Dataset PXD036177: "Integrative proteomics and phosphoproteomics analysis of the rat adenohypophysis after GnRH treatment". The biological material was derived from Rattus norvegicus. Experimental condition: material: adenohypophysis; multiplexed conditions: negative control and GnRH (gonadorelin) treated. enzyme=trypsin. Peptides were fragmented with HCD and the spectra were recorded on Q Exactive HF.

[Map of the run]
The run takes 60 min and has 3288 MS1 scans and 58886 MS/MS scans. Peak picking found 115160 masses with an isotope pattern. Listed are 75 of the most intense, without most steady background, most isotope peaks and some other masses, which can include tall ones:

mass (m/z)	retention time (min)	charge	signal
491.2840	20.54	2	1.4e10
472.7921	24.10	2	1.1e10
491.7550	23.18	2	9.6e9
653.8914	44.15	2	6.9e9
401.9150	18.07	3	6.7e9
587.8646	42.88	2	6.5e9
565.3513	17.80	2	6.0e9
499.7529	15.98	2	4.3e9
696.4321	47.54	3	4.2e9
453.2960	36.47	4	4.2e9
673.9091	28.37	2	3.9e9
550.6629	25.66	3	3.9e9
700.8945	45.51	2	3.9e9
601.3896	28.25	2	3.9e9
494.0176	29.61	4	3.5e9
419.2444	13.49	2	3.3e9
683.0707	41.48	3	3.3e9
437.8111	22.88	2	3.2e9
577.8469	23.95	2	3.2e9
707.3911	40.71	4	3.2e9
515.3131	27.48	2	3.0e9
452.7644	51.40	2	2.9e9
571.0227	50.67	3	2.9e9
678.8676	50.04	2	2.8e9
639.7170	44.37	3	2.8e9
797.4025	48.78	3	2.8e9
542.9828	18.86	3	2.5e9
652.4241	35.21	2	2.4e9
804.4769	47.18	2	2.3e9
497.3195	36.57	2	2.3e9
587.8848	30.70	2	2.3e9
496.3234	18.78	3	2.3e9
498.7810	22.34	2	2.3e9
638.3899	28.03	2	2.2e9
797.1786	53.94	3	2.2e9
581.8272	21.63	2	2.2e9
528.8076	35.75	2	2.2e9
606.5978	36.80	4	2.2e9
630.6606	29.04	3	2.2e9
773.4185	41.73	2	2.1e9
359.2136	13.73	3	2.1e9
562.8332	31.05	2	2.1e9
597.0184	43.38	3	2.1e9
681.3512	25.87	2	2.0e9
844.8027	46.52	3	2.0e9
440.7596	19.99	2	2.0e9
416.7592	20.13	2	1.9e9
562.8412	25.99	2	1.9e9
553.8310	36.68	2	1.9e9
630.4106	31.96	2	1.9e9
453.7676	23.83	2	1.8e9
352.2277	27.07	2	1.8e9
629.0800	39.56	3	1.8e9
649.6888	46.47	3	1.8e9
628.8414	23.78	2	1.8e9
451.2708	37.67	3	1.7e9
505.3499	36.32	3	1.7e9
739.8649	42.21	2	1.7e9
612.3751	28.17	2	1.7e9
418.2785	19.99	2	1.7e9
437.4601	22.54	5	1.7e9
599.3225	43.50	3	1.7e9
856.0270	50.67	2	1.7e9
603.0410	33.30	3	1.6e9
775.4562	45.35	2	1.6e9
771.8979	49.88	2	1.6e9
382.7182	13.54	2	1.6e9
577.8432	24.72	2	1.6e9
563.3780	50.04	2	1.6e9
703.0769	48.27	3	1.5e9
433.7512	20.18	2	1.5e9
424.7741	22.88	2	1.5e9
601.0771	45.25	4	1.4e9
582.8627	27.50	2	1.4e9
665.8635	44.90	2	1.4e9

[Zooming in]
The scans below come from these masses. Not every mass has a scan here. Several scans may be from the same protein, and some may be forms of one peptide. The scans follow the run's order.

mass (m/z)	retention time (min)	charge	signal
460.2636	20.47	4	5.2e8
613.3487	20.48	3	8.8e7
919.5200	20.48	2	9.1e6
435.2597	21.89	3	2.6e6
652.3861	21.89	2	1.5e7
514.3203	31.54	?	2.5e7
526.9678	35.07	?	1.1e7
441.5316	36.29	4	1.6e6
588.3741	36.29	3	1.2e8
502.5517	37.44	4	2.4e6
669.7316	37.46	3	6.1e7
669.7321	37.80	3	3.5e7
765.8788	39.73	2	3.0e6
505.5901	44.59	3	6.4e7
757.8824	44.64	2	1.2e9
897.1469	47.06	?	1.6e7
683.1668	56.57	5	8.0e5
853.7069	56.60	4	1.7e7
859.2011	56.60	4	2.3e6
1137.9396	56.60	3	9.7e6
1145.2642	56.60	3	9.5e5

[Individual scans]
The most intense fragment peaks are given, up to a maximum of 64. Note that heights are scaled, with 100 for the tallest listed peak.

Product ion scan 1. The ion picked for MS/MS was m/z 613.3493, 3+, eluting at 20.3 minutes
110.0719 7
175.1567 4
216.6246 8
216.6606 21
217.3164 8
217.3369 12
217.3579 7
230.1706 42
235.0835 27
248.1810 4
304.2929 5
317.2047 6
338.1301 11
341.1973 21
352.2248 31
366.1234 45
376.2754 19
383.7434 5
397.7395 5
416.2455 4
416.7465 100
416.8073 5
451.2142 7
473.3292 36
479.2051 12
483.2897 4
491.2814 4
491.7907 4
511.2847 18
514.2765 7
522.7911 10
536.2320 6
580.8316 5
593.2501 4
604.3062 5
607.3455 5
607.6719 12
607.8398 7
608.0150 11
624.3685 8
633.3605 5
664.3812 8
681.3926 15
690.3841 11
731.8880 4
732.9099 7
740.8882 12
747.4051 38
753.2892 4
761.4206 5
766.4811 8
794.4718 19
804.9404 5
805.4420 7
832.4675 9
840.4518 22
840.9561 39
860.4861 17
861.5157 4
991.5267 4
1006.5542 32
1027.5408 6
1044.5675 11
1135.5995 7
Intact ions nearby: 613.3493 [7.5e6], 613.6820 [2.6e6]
Ranking: {"(tmt)-SGHLGLPDEGNRK(tmt)": 0.99}
Peak identities:
y5(2+) 416.7465
whole tag 230.1706
b8 1006.5542
y4(2+) 352.2248
b5(2+) 341.1973
b6 794.4718
y1 376.2754
b3 511.2847
b5 681.3926
precursor-NH3(3+) 607.6719
y7 1044.5675
y7(2+) 522.7911
a6 766.4811
y10(2+) 664.3812
b4 624.3685
immonium H 110.0719
y9(2+) 607.8398
y11(2+) 732.9099
y7-NH3(2+) 514.2765
b9 1135.5995
y7-NH3 1027.5408
b1 317.2047
y12(2+) 761.4206
precursor-H2O(3+) 607.3455
b6(2+) 397.7395
a3 483.2897
b12(2+) 731.8880

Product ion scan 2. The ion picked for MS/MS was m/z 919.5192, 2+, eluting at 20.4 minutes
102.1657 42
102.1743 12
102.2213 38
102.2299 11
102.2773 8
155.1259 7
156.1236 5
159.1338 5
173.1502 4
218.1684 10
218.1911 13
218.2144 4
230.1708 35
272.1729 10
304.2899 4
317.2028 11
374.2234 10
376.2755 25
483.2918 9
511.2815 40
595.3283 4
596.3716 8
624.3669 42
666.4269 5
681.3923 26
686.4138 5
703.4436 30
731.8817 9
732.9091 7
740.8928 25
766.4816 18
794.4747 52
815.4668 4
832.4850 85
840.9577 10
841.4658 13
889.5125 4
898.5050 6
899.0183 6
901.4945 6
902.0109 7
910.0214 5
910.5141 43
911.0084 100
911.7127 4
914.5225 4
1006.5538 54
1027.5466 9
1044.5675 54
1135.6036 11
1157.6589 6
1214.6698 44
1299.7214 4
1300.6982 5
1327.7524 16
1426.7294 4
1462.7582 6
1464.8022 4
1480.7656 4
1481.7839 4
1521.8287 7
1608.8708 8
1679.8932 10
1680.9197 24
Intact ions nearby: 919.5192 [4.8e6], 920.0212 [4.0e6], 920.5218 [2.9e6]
Same neutral mass as scan 1, in a different charge state and at about the same time. Recurring here: that scan's b5, b6, b8, b9, b12(2+), y1, y7 and y11(2+).
Ranking: {"(tmt)-SGHLGLPDEGNRK(tmt)": 0.99}
Peak identities:
precursor-NH3(2+) 911.0084
y5 832.4850
y7 1044.5675
b8 1006.5538
b6 794.4747
y9 1214.6698
precursor-H2O(2+) 910.5141
b4 624.3669
b3 511.2815
whole tag 230.1708
y4 703.4436
b5 681.3923
y1 376.2755
a6 766.4816
y10 1327.7524
b9 1135.6036
b1 317.2028
b2 374.2234
y7-NH3 1027.5466
a3 483.2918
b12(2+) 731.8817
a4 596.3716
y11(2+) 732.9091
y12 1521.8287
b12 1462.7582
y8 1157.6589
y4-NH3 686.4138
y11 1464.8022
y5-NH3 815.4668

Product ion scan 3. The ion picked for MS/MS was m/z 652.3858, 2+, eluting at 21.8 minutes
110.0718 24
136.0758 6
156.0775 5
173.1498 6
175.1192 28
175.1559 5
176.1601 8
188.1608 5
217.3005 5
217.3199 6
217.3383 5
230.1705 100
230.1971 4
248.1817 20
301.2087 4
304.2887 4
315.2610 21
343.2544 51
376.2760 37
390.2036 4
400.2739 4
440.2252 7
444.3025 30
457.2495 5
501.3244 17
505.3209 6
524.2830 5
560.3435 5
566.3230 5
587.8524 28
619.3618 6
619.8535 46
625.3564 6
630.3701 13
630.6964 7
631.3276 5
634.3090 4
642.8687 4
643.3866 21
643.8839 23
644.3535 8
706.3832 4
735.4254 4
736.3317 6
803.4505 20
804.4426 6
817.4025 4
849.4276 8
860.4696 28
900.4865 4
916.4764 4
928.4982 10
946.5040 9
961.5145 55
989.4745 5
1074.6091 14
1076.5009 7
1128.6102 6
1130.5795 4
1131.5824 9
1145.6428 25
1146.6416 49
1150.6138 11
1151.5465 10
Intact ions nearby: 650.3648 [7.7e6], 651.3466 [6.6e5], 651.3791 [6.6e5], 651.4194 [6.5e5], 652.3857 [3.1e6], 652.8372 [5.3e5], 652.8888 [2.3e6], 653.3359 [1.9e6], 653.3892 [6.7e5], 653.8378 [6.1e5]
Ranking: {"(tmt)-LTGPSNQ(deam)K(tmt)": 0.98}
Peak identities:
whole tag 230.1705
y7 961.5145
b1 343.2544
y1 376.2760
b2 444.3025
y6 860.4696
precursor-H2O(2+) iso1 643.8839
a1 315.2610
precursor-H2O(2+) 643.3866
y5 803.4505
b3 501.3244
b7 928.4982
y3 619.3618
y2 505.3209

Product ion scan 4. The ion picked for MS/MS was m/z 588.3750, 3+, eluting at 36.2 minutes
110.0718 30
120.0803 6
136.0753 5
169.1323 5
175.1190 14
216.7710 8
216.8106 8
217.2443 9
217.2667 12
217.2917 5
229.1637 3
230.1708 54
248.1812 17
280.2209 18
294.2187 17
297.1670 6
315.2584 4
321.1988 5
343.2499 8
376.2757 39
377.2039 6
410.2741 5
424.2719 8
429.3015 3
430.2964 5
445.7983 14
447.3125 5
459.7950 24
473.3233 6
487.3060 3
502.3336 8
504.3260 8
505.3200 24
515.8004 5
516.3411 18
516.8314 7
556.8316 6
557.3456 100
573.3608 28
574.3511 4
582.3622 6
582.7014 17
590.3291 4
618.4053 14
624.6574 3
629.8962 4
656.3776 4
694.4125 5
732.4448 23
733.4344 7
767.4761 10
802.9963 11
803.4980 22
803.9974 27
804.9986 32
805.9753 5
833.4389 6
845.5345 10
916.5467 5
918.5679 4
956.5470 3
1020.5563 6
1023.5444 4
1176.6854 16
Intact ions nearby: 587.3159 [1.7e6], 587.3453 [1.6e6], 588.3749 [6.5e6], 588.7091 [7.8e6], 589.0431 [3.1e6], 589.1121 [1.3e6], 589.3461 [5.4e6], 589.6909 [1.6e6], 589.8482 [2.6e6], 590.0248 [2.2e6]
Ranking: {"(tmt)-K(tmt)PYALNLEK(tmt)": 0.99}
Peak identities:
whole tag 230.1708
y1 376.2757
b6(2+) 573.3608
y2 505.3200
b4(2+) 459.7950
y4 732.4448
b5(2+) 516.3411
b1(2+) 294.2187
precursor-NH3(3+) 582.7014
y8 1176.6854
y3 618.4053
y5 845.5345
b3(2+) 424.2719
precursor-H2O(3+) 582.3622
b8(2+) 694.4125
immonium Y 136.0753
b7(2+) 629.8962
b4 918.5679
y2-H2O 487.3060

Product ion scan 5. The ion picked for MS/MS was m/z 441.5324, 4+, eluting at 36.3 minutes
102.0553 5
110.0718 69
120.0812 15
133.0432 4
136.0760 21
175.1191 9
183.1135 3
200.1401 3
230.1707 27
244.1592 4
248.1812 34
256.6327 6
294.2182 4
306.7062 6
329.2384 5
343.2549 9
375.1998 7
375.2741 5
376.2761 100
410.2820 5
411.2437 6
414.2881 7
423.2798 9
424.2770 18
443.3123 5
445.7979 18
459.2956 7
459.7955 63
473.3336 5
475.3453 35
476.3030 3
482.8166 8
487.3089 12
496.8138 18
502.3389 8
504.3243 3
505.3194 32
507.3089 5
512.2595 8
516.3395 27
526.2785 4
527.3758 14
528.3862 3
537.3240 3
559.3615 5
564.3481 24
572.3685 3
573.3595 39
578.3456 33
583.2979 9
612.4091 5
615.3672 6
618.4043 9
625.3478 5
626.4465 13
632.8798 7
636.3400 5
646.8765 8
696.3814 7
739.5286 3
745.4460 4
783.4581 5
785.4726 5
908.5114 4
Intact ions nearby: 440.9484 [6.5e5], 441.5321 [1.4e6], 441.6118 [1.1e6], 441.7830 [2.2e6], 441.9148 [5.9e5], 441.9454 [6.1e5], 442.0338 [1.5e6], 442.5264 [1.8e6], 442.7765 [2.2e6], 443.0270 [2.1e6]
Same neutral mass as scan 4, in a different charge state and at about the same time. Shared peaks include that scan's b1(2+), b3(2+), b4(2+), b5(2+), b6(2+), y1, y2 and y3.
Ranking: {"(tmt)-K(tmt)PYALNLEK(tmt)": 0.99}
Peak identities:
y1 376.2761
b4(2+) 459.7955
b6(2+) 573.3595
y2 505.3194
whole tag 230.1707
b5(2+) 516.3395
b6-H2O(2+) 564.3481
immonium Y 136.0760
b3(2+) 424.2770
y2-H2O 487.3089
y3 618.4043
immonium E 102.0553
b1(2+) 294.2182
y2-H2O(2+) 244.1592

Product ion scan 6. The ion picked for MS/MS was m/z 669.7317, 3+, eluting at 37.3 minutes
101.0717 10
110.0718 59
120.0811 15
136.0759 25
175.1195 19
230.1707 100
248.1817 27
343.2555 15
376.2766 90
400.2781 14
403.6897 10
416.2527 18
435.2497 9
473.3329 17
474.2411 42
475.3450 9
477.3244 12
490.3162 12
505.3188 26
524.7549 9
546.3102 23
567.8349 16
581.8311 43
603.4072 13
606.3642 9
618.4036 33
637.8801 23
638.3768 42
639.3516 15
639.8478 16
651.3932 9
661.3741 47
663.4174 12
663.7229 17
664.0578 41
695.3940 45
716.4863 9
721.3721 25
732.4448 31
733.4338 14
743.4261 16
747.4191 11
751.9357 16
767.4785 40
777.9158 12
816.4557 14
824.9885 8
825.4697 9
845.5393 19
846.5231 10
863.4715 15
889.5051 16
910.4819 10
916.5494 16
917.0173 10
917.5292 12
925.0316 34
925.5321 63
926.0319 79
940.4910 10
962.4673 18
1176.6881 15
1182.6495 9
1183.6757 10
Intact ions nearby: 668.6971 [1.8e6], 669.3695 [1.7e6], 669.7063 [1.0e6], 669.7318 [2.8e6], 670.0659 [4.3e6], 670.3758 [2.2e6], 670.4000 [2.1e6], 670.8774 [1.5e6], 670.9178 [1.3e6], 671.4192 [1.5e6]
Against scan 4, this peptide measures about 244.07 Da heavier. The peaks in common include scan 4's y1, y2, y3, y4, y5 and y8. Shifted by that mass, divided by the ion's charge: scan 4's b1(2+) to 416.2527 (b3(2+) here), b3(2+) to 546.3102 (b5(2+) here), b4(2+) to 581.8311 (b6(2+) here), b5(2+) to 638.3768 (b7(2+) here), b6(2+) to 695.3940 (b8(2+) here).
Ranking: {"(tmt)-EN(deam)K(tmt)PYALNLEK(tmt)": 0.99}
Peak identities:
whole tag 230.1707
y1 376.2766
b8(2+) 695.3940
b6(2+) 581.8311
b2 474.2411
b7(2+) 638.3768
precursor-NH3(3+) 664.0578
y9(2+) 767.4785
y3 618.4036
y4 732.4448
y2 505.3188
immonium Y 136.0759
b5(2+) 546.3102
y5 845.5393
b3(2+) 416.2527
precursor-H2O(3+) 663.7229
b9(2+) 751.9357
b9-NH3(2+) 743.4261
y8 1176.6881
b10(2+) 816.4557
y10(2+) 824.9885

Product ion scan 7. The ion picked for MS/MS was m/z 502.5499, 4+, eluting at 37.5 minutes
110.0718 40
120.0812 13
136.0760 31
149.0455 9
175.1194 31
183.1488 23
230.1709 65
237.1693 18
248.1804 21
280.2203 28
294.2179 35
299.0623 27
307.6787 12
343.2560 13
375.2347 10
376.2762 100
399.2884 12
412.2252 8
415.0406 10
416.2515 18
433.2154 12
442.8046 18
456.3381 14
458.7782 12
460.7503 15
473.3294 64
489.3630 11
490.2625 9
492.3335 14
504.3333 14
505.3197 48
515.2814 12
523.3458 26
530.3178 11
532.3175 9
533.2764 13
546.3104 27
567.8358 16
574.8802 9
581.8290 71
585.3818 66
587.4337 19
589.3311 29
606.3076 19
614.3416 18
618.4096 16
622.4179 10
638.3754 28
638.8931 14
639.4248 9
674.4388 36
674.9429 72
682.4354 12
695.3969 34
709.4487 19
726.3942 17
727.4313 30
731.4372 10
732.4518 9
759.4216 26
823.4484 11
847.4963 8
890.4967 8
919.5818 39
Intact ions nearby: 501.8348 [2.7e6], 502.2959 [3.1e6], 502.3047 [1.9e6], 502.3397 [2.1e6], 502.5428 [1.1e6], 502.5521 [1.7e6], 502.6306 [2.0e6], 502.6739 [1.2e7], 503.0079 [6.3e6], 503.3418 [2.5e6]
The same neutral mass as scan 6, at another charge and at about the same time. Shared peaks include that scan's b5(2+), b6(2+), b7(2+), b8(2+), y1, y2, y3 and y4.
Ranking: {"(tmt)-EN(deam)K(tmt)PYALNLEK(tmt)": 0.95}
Peak identities:
y1 376.2762
b6(2+) 581.8290
whole tag 230.1709
y2 505.3197
b8(2+) 695.3969
immonium Y 136.0760
b7(2+) 638.3754
b5(2+) 546.3104
b3(2+) 416.2515
y3 618.4096
y6(2+) 458.7782
y4 732.4518

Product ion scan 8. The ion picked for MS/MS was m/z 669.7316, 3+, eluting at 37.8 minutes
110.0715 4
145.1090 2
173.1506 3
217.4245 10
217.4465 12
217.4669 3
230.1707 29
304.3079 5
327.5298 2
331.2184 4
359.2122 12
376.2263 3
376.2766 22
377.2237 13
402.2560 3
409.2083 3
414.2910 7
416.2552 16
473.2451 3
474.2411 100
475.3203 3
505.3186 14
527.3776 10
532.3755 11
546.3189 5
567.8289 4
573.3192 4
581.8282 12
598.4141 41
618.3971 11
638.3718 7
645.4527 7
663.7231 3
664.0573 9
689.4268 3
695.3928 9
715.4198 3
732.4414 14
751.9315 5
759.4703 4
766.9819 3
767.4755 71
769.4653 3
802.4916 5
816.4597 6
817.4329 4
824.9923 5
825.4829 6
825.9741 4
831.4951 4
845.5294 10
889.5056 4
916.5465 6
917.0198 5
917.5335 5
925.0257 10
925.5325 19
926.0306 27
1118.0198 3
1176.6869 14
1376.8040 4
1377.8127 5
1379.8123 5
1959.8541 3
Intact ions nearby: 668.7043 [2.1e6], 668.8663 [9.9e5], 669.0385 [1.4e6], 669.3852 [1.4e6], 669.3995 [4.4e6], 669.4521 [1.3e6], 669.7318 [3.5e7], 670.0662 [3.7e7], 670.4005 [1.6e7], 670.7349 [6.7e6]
The same precursor as scan 6. The peaks in common include that scan's y1, y2, y3, y4, y5, y8, y9(2+) and y10(2+).
Ranking: {"(tmt)-EN(deam)K(tmt)PYALNLEK(tmt)": 0.99}
Peak identities:
b2 474.2411
y9(2+) 767.4755
whole tag 230.1707
y1 376.2766
b3(2+) 416.2552
y2 505.3186
y8 1176.6869
y4 732.4414
b1 359.2122
b6(2+) 581.8282
y3 618.3971
y5 845.5294
precursor-NH3(3+) 664.0573
b8(2+) 695.3928
b7(2+) 638.3718
b10(2+) 816.4597
b5(2+) 546.3189
y10(2+) 824.9923
b9(2+) 751.9315
b6-NH3(2+) 573.3192
b3 831.4951
a1 331.2184
precursor-H2O(3+) 663.7231
y4-NH3 715.4198

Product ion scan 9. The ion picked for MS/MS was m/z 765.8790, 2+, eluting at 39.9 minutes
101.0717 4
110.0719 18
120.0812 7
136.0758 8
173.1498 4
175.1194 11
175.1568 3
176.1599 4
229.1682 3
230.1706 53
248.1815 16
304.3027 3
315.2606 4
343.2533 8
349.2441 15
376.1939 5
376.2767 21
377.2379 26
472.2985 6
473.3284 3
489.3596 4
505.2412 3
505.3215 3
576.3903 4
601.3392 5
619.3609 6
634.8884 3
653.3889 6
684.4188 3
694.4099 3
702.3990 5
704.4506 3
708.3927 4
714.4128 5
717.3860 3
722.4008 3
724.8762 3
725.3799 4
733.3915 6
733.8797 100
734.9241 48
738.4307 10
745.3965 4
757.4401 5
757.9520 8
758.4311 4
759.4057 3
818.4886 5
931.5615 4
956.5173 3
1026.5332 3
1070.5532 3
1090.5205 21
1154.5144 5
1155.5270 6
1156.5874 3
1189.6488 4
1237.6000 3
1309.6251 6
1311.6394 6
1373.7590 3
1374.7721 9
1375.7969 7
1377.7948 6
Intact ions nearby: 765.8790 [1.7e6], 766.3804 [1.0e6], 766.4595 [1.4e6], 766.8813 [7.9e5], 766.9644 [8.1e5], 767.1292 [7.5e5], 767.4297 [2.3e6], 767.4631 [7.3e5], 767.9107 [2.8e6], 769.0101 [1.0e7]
Ranking: {"(tmt)-FPLM(ox)YEENSR": 0.90}
Peak identities:
precursor-CH4SO(2+) 733.8797
whole tag 230.1706
b1 377.2379
y9-CH4SO 1090.5205
a1 349.2441
y1 175.1194
immonium Y 136.0758
immonium F 120.0812
y9 iso1 1155.5270
y9 1154.5144
y3 376.1939
b6 1026.5332
y4 505.2412

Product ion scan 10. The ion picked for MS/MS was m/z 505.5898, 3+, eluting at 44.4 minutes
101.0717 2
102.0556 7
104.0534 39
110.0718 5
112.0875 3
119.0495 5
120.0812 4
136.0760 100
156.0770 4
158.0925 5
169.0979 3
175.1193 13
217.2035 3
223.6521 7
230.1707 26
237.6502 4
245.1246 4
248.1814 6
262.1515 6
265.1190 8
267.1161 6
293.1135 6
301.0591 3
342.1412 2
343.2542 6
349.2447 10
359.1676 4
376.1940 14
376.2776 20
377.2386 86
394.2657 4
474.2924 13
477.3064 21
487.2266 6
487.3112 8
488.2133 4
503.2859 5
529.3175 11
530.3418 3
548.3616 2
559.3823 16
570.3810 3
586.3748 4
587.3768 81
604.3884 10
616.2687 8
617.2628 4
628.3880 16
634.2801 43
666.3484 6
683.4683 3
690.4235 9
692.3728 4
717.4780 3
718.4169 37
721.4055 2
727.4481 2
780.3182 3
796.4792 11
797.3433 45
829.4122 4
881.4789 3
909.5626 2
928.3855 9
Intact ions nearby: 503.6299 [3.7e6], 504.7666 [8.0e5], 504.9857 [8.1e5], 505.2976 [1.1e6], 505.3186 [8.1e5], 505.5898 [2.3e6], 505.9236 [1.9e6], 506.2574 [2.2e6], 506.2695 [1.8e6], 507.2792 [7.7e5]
Relative to scan 9, this peptide measures about 16.00 Da lighter. Shared peaks include that scan's b1, y1 and y3.
Ranking: {"(tmt)-FPLMYEENSR": 0.99}
Peak identities:
immonium Y 136.0760
b1 377.2386
b3 587.3768
y6 797.3433
y5 634.2801
immonium M 104.0534
b4 718.4169
whole tag 230.1707
a3 559.3823
y3 376.1940
b2 474.2924
y1 175.1193
a1 349.2447
y7 928.3855
a4 690.4235
y5-H2O 616.2687
internal-YE-CO 265.1190
immonium E 102.0556
y2 262.1515
internal-YE 293.1135
y4-H2O 487.2266
y1-NH3 158.0925
y3-NH3 359.1676
immonium F 120.0812
y4-NH3 488.2133
y2-NH3 245.1246
b5 881.4789
y6-NH3 780.3182
immonium R-NH3 112.0875

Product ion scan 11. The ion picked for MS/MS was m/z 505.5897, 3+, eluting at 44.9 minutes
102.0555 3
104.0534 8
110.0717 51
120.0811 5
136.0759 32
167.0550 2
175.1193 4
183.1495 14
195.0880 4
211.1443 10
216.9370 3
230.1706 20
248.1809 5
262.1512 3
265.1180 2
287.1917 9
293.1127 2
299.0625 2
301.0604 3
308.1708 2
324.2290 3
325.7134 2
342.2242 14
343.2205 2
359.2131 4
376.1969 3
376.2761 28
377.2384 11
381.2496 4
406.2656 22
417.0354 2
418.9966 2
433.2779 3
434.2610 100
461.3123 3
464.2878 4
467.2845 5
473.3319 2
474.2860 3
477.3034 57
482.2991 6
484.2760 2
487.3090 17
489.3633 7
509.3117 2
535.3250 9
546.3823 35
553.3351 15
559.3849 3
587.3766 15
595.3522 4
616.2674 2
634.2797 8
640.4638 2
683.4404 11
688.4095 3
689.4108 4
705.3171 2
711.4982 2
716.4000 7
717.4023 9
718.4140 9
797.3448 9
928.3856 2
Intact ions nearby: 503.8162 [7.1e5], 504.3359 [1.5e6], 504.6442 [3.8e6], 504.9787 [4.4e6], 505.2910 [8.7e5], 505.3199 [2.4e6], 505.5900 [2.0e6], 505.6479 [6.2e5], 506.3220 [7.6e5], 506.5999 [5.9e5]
Same precursor as scan 10. Recurring here: that scan's b3, b4, y1, y2, y3, y5, y6 and y7.
Ranking: {"(tmt)-FPLMYEENSR": 0.99}
Peak identities:
immonium Y 136.0759
whole tag 230.1706
b3 587.3766
b1 377.2384
b4 718.4140
y6 797.3448
y5 634.2797
immonium M 104.0534
immonium F 120.0811
y1 175.1193
a3 559.3849
y3 376.1969
immonium E 102.0555
y2 262.1512
y5-H2O 616.2674
y7 928.3856

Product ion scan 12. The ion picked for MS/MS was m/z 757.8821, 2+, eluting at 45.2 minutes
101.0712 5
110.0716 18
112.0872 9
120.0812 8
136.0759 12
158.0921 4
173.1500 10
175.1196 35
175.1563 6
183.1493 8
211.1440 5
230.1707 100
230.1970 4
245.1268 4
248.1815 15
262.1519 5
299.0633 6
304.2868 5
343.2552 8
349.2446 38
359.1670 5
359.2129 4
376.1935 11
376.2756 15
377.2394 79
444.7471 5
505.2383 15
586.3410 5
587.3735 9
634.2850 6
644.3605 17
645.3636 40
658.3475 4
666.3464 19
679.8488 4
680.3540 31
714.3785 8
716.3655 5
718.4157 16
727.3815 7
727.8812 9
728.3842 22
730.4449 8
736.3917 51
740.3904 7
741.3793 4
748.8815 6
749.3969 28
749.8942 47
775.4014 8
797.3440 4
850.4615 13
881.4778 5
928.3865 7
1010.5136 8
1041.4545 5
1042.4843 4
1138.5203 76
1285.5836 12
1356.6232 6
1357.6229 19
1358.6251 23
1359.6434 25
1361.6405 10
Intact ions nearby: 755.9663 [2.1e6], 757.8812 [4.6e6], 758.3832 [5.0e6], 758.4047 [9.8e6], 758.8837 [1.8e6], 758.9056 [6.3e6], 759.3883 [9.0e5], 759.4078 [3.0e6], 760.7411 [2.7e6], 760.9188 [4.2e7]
Same neutral mass as scan 10, in a different charge state. Recurring here: scan 10's b4, b5, y1, y2, y3, y5, y6 and y7.
Ranking: {"(tmt)-FPLMYEENSR": 0.99}
Peak identities:
whole tag 230.1707
b1 377.2394
y9 1138.5203
a1 349.2446
y1 175.1196
b4 718.4157
y4 505.2383
immonium Y 136.0759
y3 376.1935
b3 587.3735
immonium R-NH3 112.0872
immonium F 120.0812
b6 1010.5136
y7 928.3865
precursor-H2O(2+) 748.8815
y5 634.2850
y3-NH3 359.1670
b5 881.4778
y8 1041.4545
y2 262.1519
y1-NH3 158.0921
y2-NH3 245.1268
y6 797.3440

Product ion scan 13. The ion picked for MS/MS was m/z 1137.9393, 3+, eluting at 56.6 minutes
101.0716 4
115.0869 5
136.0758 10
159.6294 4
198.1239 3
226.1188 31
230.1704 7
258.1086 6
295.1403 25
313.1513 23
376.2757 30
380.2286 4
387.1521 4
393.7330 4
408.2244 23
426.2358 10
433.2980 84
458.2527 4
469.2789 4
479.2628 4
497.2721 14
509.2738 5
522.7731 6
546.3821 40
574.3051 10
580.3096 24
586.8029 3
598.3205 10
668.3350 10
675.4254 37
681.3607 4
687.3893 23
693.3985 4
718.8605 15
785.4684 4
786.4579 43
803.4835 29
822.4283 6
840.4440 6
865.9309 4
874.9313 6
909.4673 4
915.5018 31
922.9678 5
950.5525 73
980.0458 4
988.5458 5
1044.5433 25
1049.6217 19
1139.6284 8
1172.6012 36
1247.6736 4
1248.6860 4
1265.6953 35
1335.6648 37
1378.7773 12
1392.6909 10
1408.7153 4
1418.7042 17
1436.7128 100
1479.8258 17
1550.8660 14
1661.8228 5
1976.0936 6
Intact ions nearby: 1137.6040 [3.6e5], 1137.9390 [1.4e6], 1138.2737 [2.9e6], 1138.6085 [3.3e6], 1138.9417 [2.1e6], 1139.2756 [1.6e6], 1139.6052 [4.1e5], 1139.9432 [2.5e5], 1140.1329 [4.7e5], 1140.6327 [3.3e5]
Ranking: {"(tmt)-TNEIVEEQYTPQSLATLESVFQELGK(tmt)": 0.99}
Peak identities:
b10 1436.7128
y2 433.2980
y6 950.5525
b5 786.4579
y3 546.3821
b9 1335.6648
y4 675.4254
b8 1172.6012
y9 1265.6953
b6 915.5018
internal-PQ 226.1188
y1 376.2757
y5 803.4835
internal-PQS-H2O 295.1403
b7 1044.5433
b4 687.3893
internal-PQS 313.1513
y7 1049.6217
y11 1479.8258
b10-H2O 1418.7042
y12 1550.8660
internal-PQSLA 497.2721
y10 1378.7773
internal-PQSLAT 598.3205
immonium Y 136.0758
internal-PQSL 426.2358
b3 574.3051
whole tag 230.1704
internal-EQ 258.1086
y16 1976.0936
y16(2+) 988.5458
b12 1661.8228
y5-H2O 785.4684
y16-NH3(2+) 980.0458
a10 1408.7153
internal-EEQ 387.1521
immonium Q 101.0716
y5-NH3(2+) 393.7330
internal-PQ-CO 198.1239

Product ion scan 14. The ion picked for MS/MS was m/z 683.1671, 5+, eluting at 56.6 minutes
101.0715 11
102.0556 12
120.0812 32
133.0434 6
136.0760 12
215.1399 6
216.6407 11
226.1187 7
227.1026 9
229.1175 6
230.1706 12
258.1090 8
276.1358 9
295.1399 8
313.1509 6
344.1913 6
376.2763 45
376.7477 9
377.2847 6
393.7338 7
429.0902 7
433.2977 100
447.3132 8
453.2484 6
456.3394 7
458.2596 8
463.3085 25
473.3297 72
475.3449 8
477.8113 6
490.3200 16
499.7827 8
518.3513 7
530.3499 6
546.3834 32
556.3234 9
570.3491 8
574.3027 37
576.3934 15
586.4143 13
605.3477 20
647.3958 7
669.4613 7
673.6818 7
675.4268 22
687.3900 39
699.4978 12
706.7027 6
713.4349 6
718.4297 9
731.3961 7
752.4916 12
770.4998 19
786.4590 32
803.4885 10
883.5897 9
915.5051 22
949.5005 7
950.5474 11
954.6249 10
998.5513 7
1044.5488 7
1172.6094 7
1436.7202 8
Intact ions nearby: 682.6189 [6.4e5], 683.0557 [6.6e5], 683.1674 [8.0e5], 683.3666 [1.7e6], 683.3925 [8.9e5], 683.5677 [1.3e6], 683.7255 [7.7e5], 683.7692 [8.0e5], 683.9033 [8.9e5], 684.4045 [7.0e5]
The same neutral mass as scan 13, in a different charge state and at about the same time. Shared peaks include that scan's b8, b10, y1, y2, y3, y4, y5 and y6.
Ranking: {"(tmt)-TNEIVEEQYTPQSLATLESVFQELGK(tmt)": 0.99}
Peak identities:
y2 433.2977
y1 376.2763
b4 687.3900
b3 574.3027
immonium F 120.0812
y3 546.3834
b5 786.4590
y4 675.4268
b6 915.5051
immonium Y 136.0760
whole tag 230.1706
immonium E 102.0556
immonium Q 101.0715
y6 950.5474
y5 803.4885
internal-FQ 276.1358
internal-PQS-H2O 295.1399
internal-EQ 258.1090
b10 1436.7202
internal-PQ 226.1187
b7 1044.5488
b8 1172.6094
y5-NH3(2+) 393.7338
internal-TL 215.1399
internal-VE 229.1175
internal-PQS 313.1509
Apparently also in the isolation window: (tmt)-LLGGVTIAQGGVLPNIQAVLLPK(tmt) [z=4] - b2 456.3394, y2 473.3297, y3 586.4143, y4 699.4978, b6 770.4998, b7 883.5897, b8 954.6249

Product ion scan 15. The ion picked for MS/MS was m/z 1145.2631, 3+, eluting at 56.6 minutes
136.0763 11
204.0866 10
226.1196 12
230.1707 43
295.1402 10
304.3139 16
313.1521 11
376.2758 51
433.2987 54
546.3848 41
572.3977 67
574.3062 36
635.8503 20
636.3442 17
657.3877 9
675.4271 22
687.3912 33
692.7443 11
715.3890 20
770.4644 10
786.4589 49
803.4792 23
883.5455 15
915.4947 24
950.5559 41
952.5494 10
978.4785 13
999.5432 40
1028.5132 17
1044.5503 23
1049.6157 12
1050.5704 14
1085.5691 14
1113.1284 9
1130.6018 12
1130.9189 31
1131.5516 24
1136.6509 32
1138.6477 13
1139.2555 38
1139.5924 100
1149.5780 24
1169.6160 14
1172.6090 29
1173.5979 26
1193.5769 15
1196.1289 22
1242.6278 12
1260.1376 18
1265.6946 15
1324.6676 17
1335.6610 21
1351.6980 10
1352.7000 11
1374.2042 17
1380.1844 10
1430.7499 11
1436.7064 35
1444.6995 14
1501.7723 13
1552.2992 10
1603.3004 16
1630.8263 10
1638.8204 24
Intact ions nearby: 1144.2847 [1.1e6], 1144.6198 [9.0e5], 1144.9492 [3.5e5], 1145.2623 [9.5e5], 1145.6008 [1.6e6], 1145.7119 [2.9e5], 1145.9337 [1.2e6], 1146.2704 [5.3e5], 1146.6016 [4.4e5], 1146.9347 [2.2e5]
Against scan 14, this peptide measures about 21.97 Da heavier. Recurring here: that scan's b8, b10, y1, y2, y3, y4, y5 and y6.
Ranking: {"(tmt)-TNEIVEEQYTPQSLATLESVFQELGK(tmt) and a sodium ion in place of a proton (+21.982 Da), position not fixed by the fragments": 0.90}
Peak identities:
precursor-NH3(3+) 1139.5924
y2 433.2987
y1 376.2758
b5 786.4589
whole tag 230.1707
y3 546.3848
y6 950.5559
y16(2+) 999.5432
precursor-H2O(3+) 1139.2555
b3 574.3062
b10 1436.7064
b4 687.3912
y8 1136.6509
b8 1172.6090
b6 915.4947
y5 803.4792
b7 1044.5503
y4 675.4271
b9 1335.6610
y20(2+) 1260.1376
y21(2+) 1324.6676
y22(2+) 1374.2042
internal-PQ 226.1196
y7 1049.6157
internal-PQS 313.1521
y23(2+) 1430.7499
immonium Y 136.0763
internal-PQS-H2O 295.1402
y25(2+) 1552.2992

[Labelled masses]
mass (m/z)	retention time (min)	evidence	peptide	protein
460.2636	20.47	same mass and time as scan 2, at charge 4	(tmt)-SGHLGLPDEGNRK(tmt)	Scg2
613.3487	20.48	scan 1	(tmt)-SGHLGLPDEGNRK(tmt)	Scg2
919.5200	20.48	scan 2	(tmt)-SGHLGLPDEGNRK(tmt)	Scg2
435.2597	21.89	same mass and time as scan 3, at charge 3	(tmt)-LTGPSNQ(deam)K(tmt)	Scg2
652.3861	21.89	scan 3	(tmt)-LTGPSNQ(deam)K(tmt)	Scg2
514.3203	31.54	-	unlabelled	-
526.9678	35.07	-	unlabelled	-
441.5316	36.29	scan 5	(tmt)-K(tmt)PYALNLEK(tmt)	Scg2
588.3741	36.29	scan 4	(tmt)-K(tmt)PYALNLEK(tmt)	Scg2
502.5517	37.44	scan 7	(tmt)-EN(deam)K(tmt)PYALNLEK(tmt)	Scg2
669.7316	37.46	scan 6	(tmt)-EN(deam)K(tmt)PYALNLEK(tmt)	Scg2
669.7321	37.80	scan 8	(tmt)-EN(deam)K(tmt)PYALNLEK(tmt)	Scg2
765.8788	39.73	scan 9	(tmt)-FPLM(ox)YEENSR	Scg2
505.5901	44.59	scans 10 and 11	(tmt)-FPLMYEENSR	Scg2
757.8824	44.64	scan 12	(tmt)-FPLMYEENSR	Scg2
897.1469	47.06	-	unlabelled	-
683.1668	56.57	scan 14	(tmt)-TNEIVEEQYTPQSLATLESVFQELGK(tmt)	Scg2
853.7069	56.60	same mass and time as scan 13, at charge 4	(tmt)-TNEIVEEQYTPQSLATLESVFQELGK(tmt)	Scg2
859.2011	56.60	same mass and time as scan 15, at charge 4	(tmt)-TNEIVEEQYTPQSLATLESVFQELGK(tmt) with a sodium ion in place of a proton (+21.982 Da) (unlocalised)	Scg2
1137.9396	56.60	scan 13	(tmt)-TNEIVEEQYTPQSLATLESVFQELGK(tmt)	Scg2
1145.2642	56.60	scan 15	(tmt)-TNEIVEEQYTPQSLATLESVFQELGK(tmt) plus a sodium ion in place of a proton (+21.982 Da), site not determined	Scg2

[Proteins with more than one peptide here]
- Scans 1, 2, 3, 4, 5, 6, 7, 8, 9, 10, 11, 12, 13, 14 and 15: 6 peptides of Secretogranin-2 (Scg2, P10362). These scans cover residues 133-143, 168-177, 184-217 and 287-299 of its 619 residues.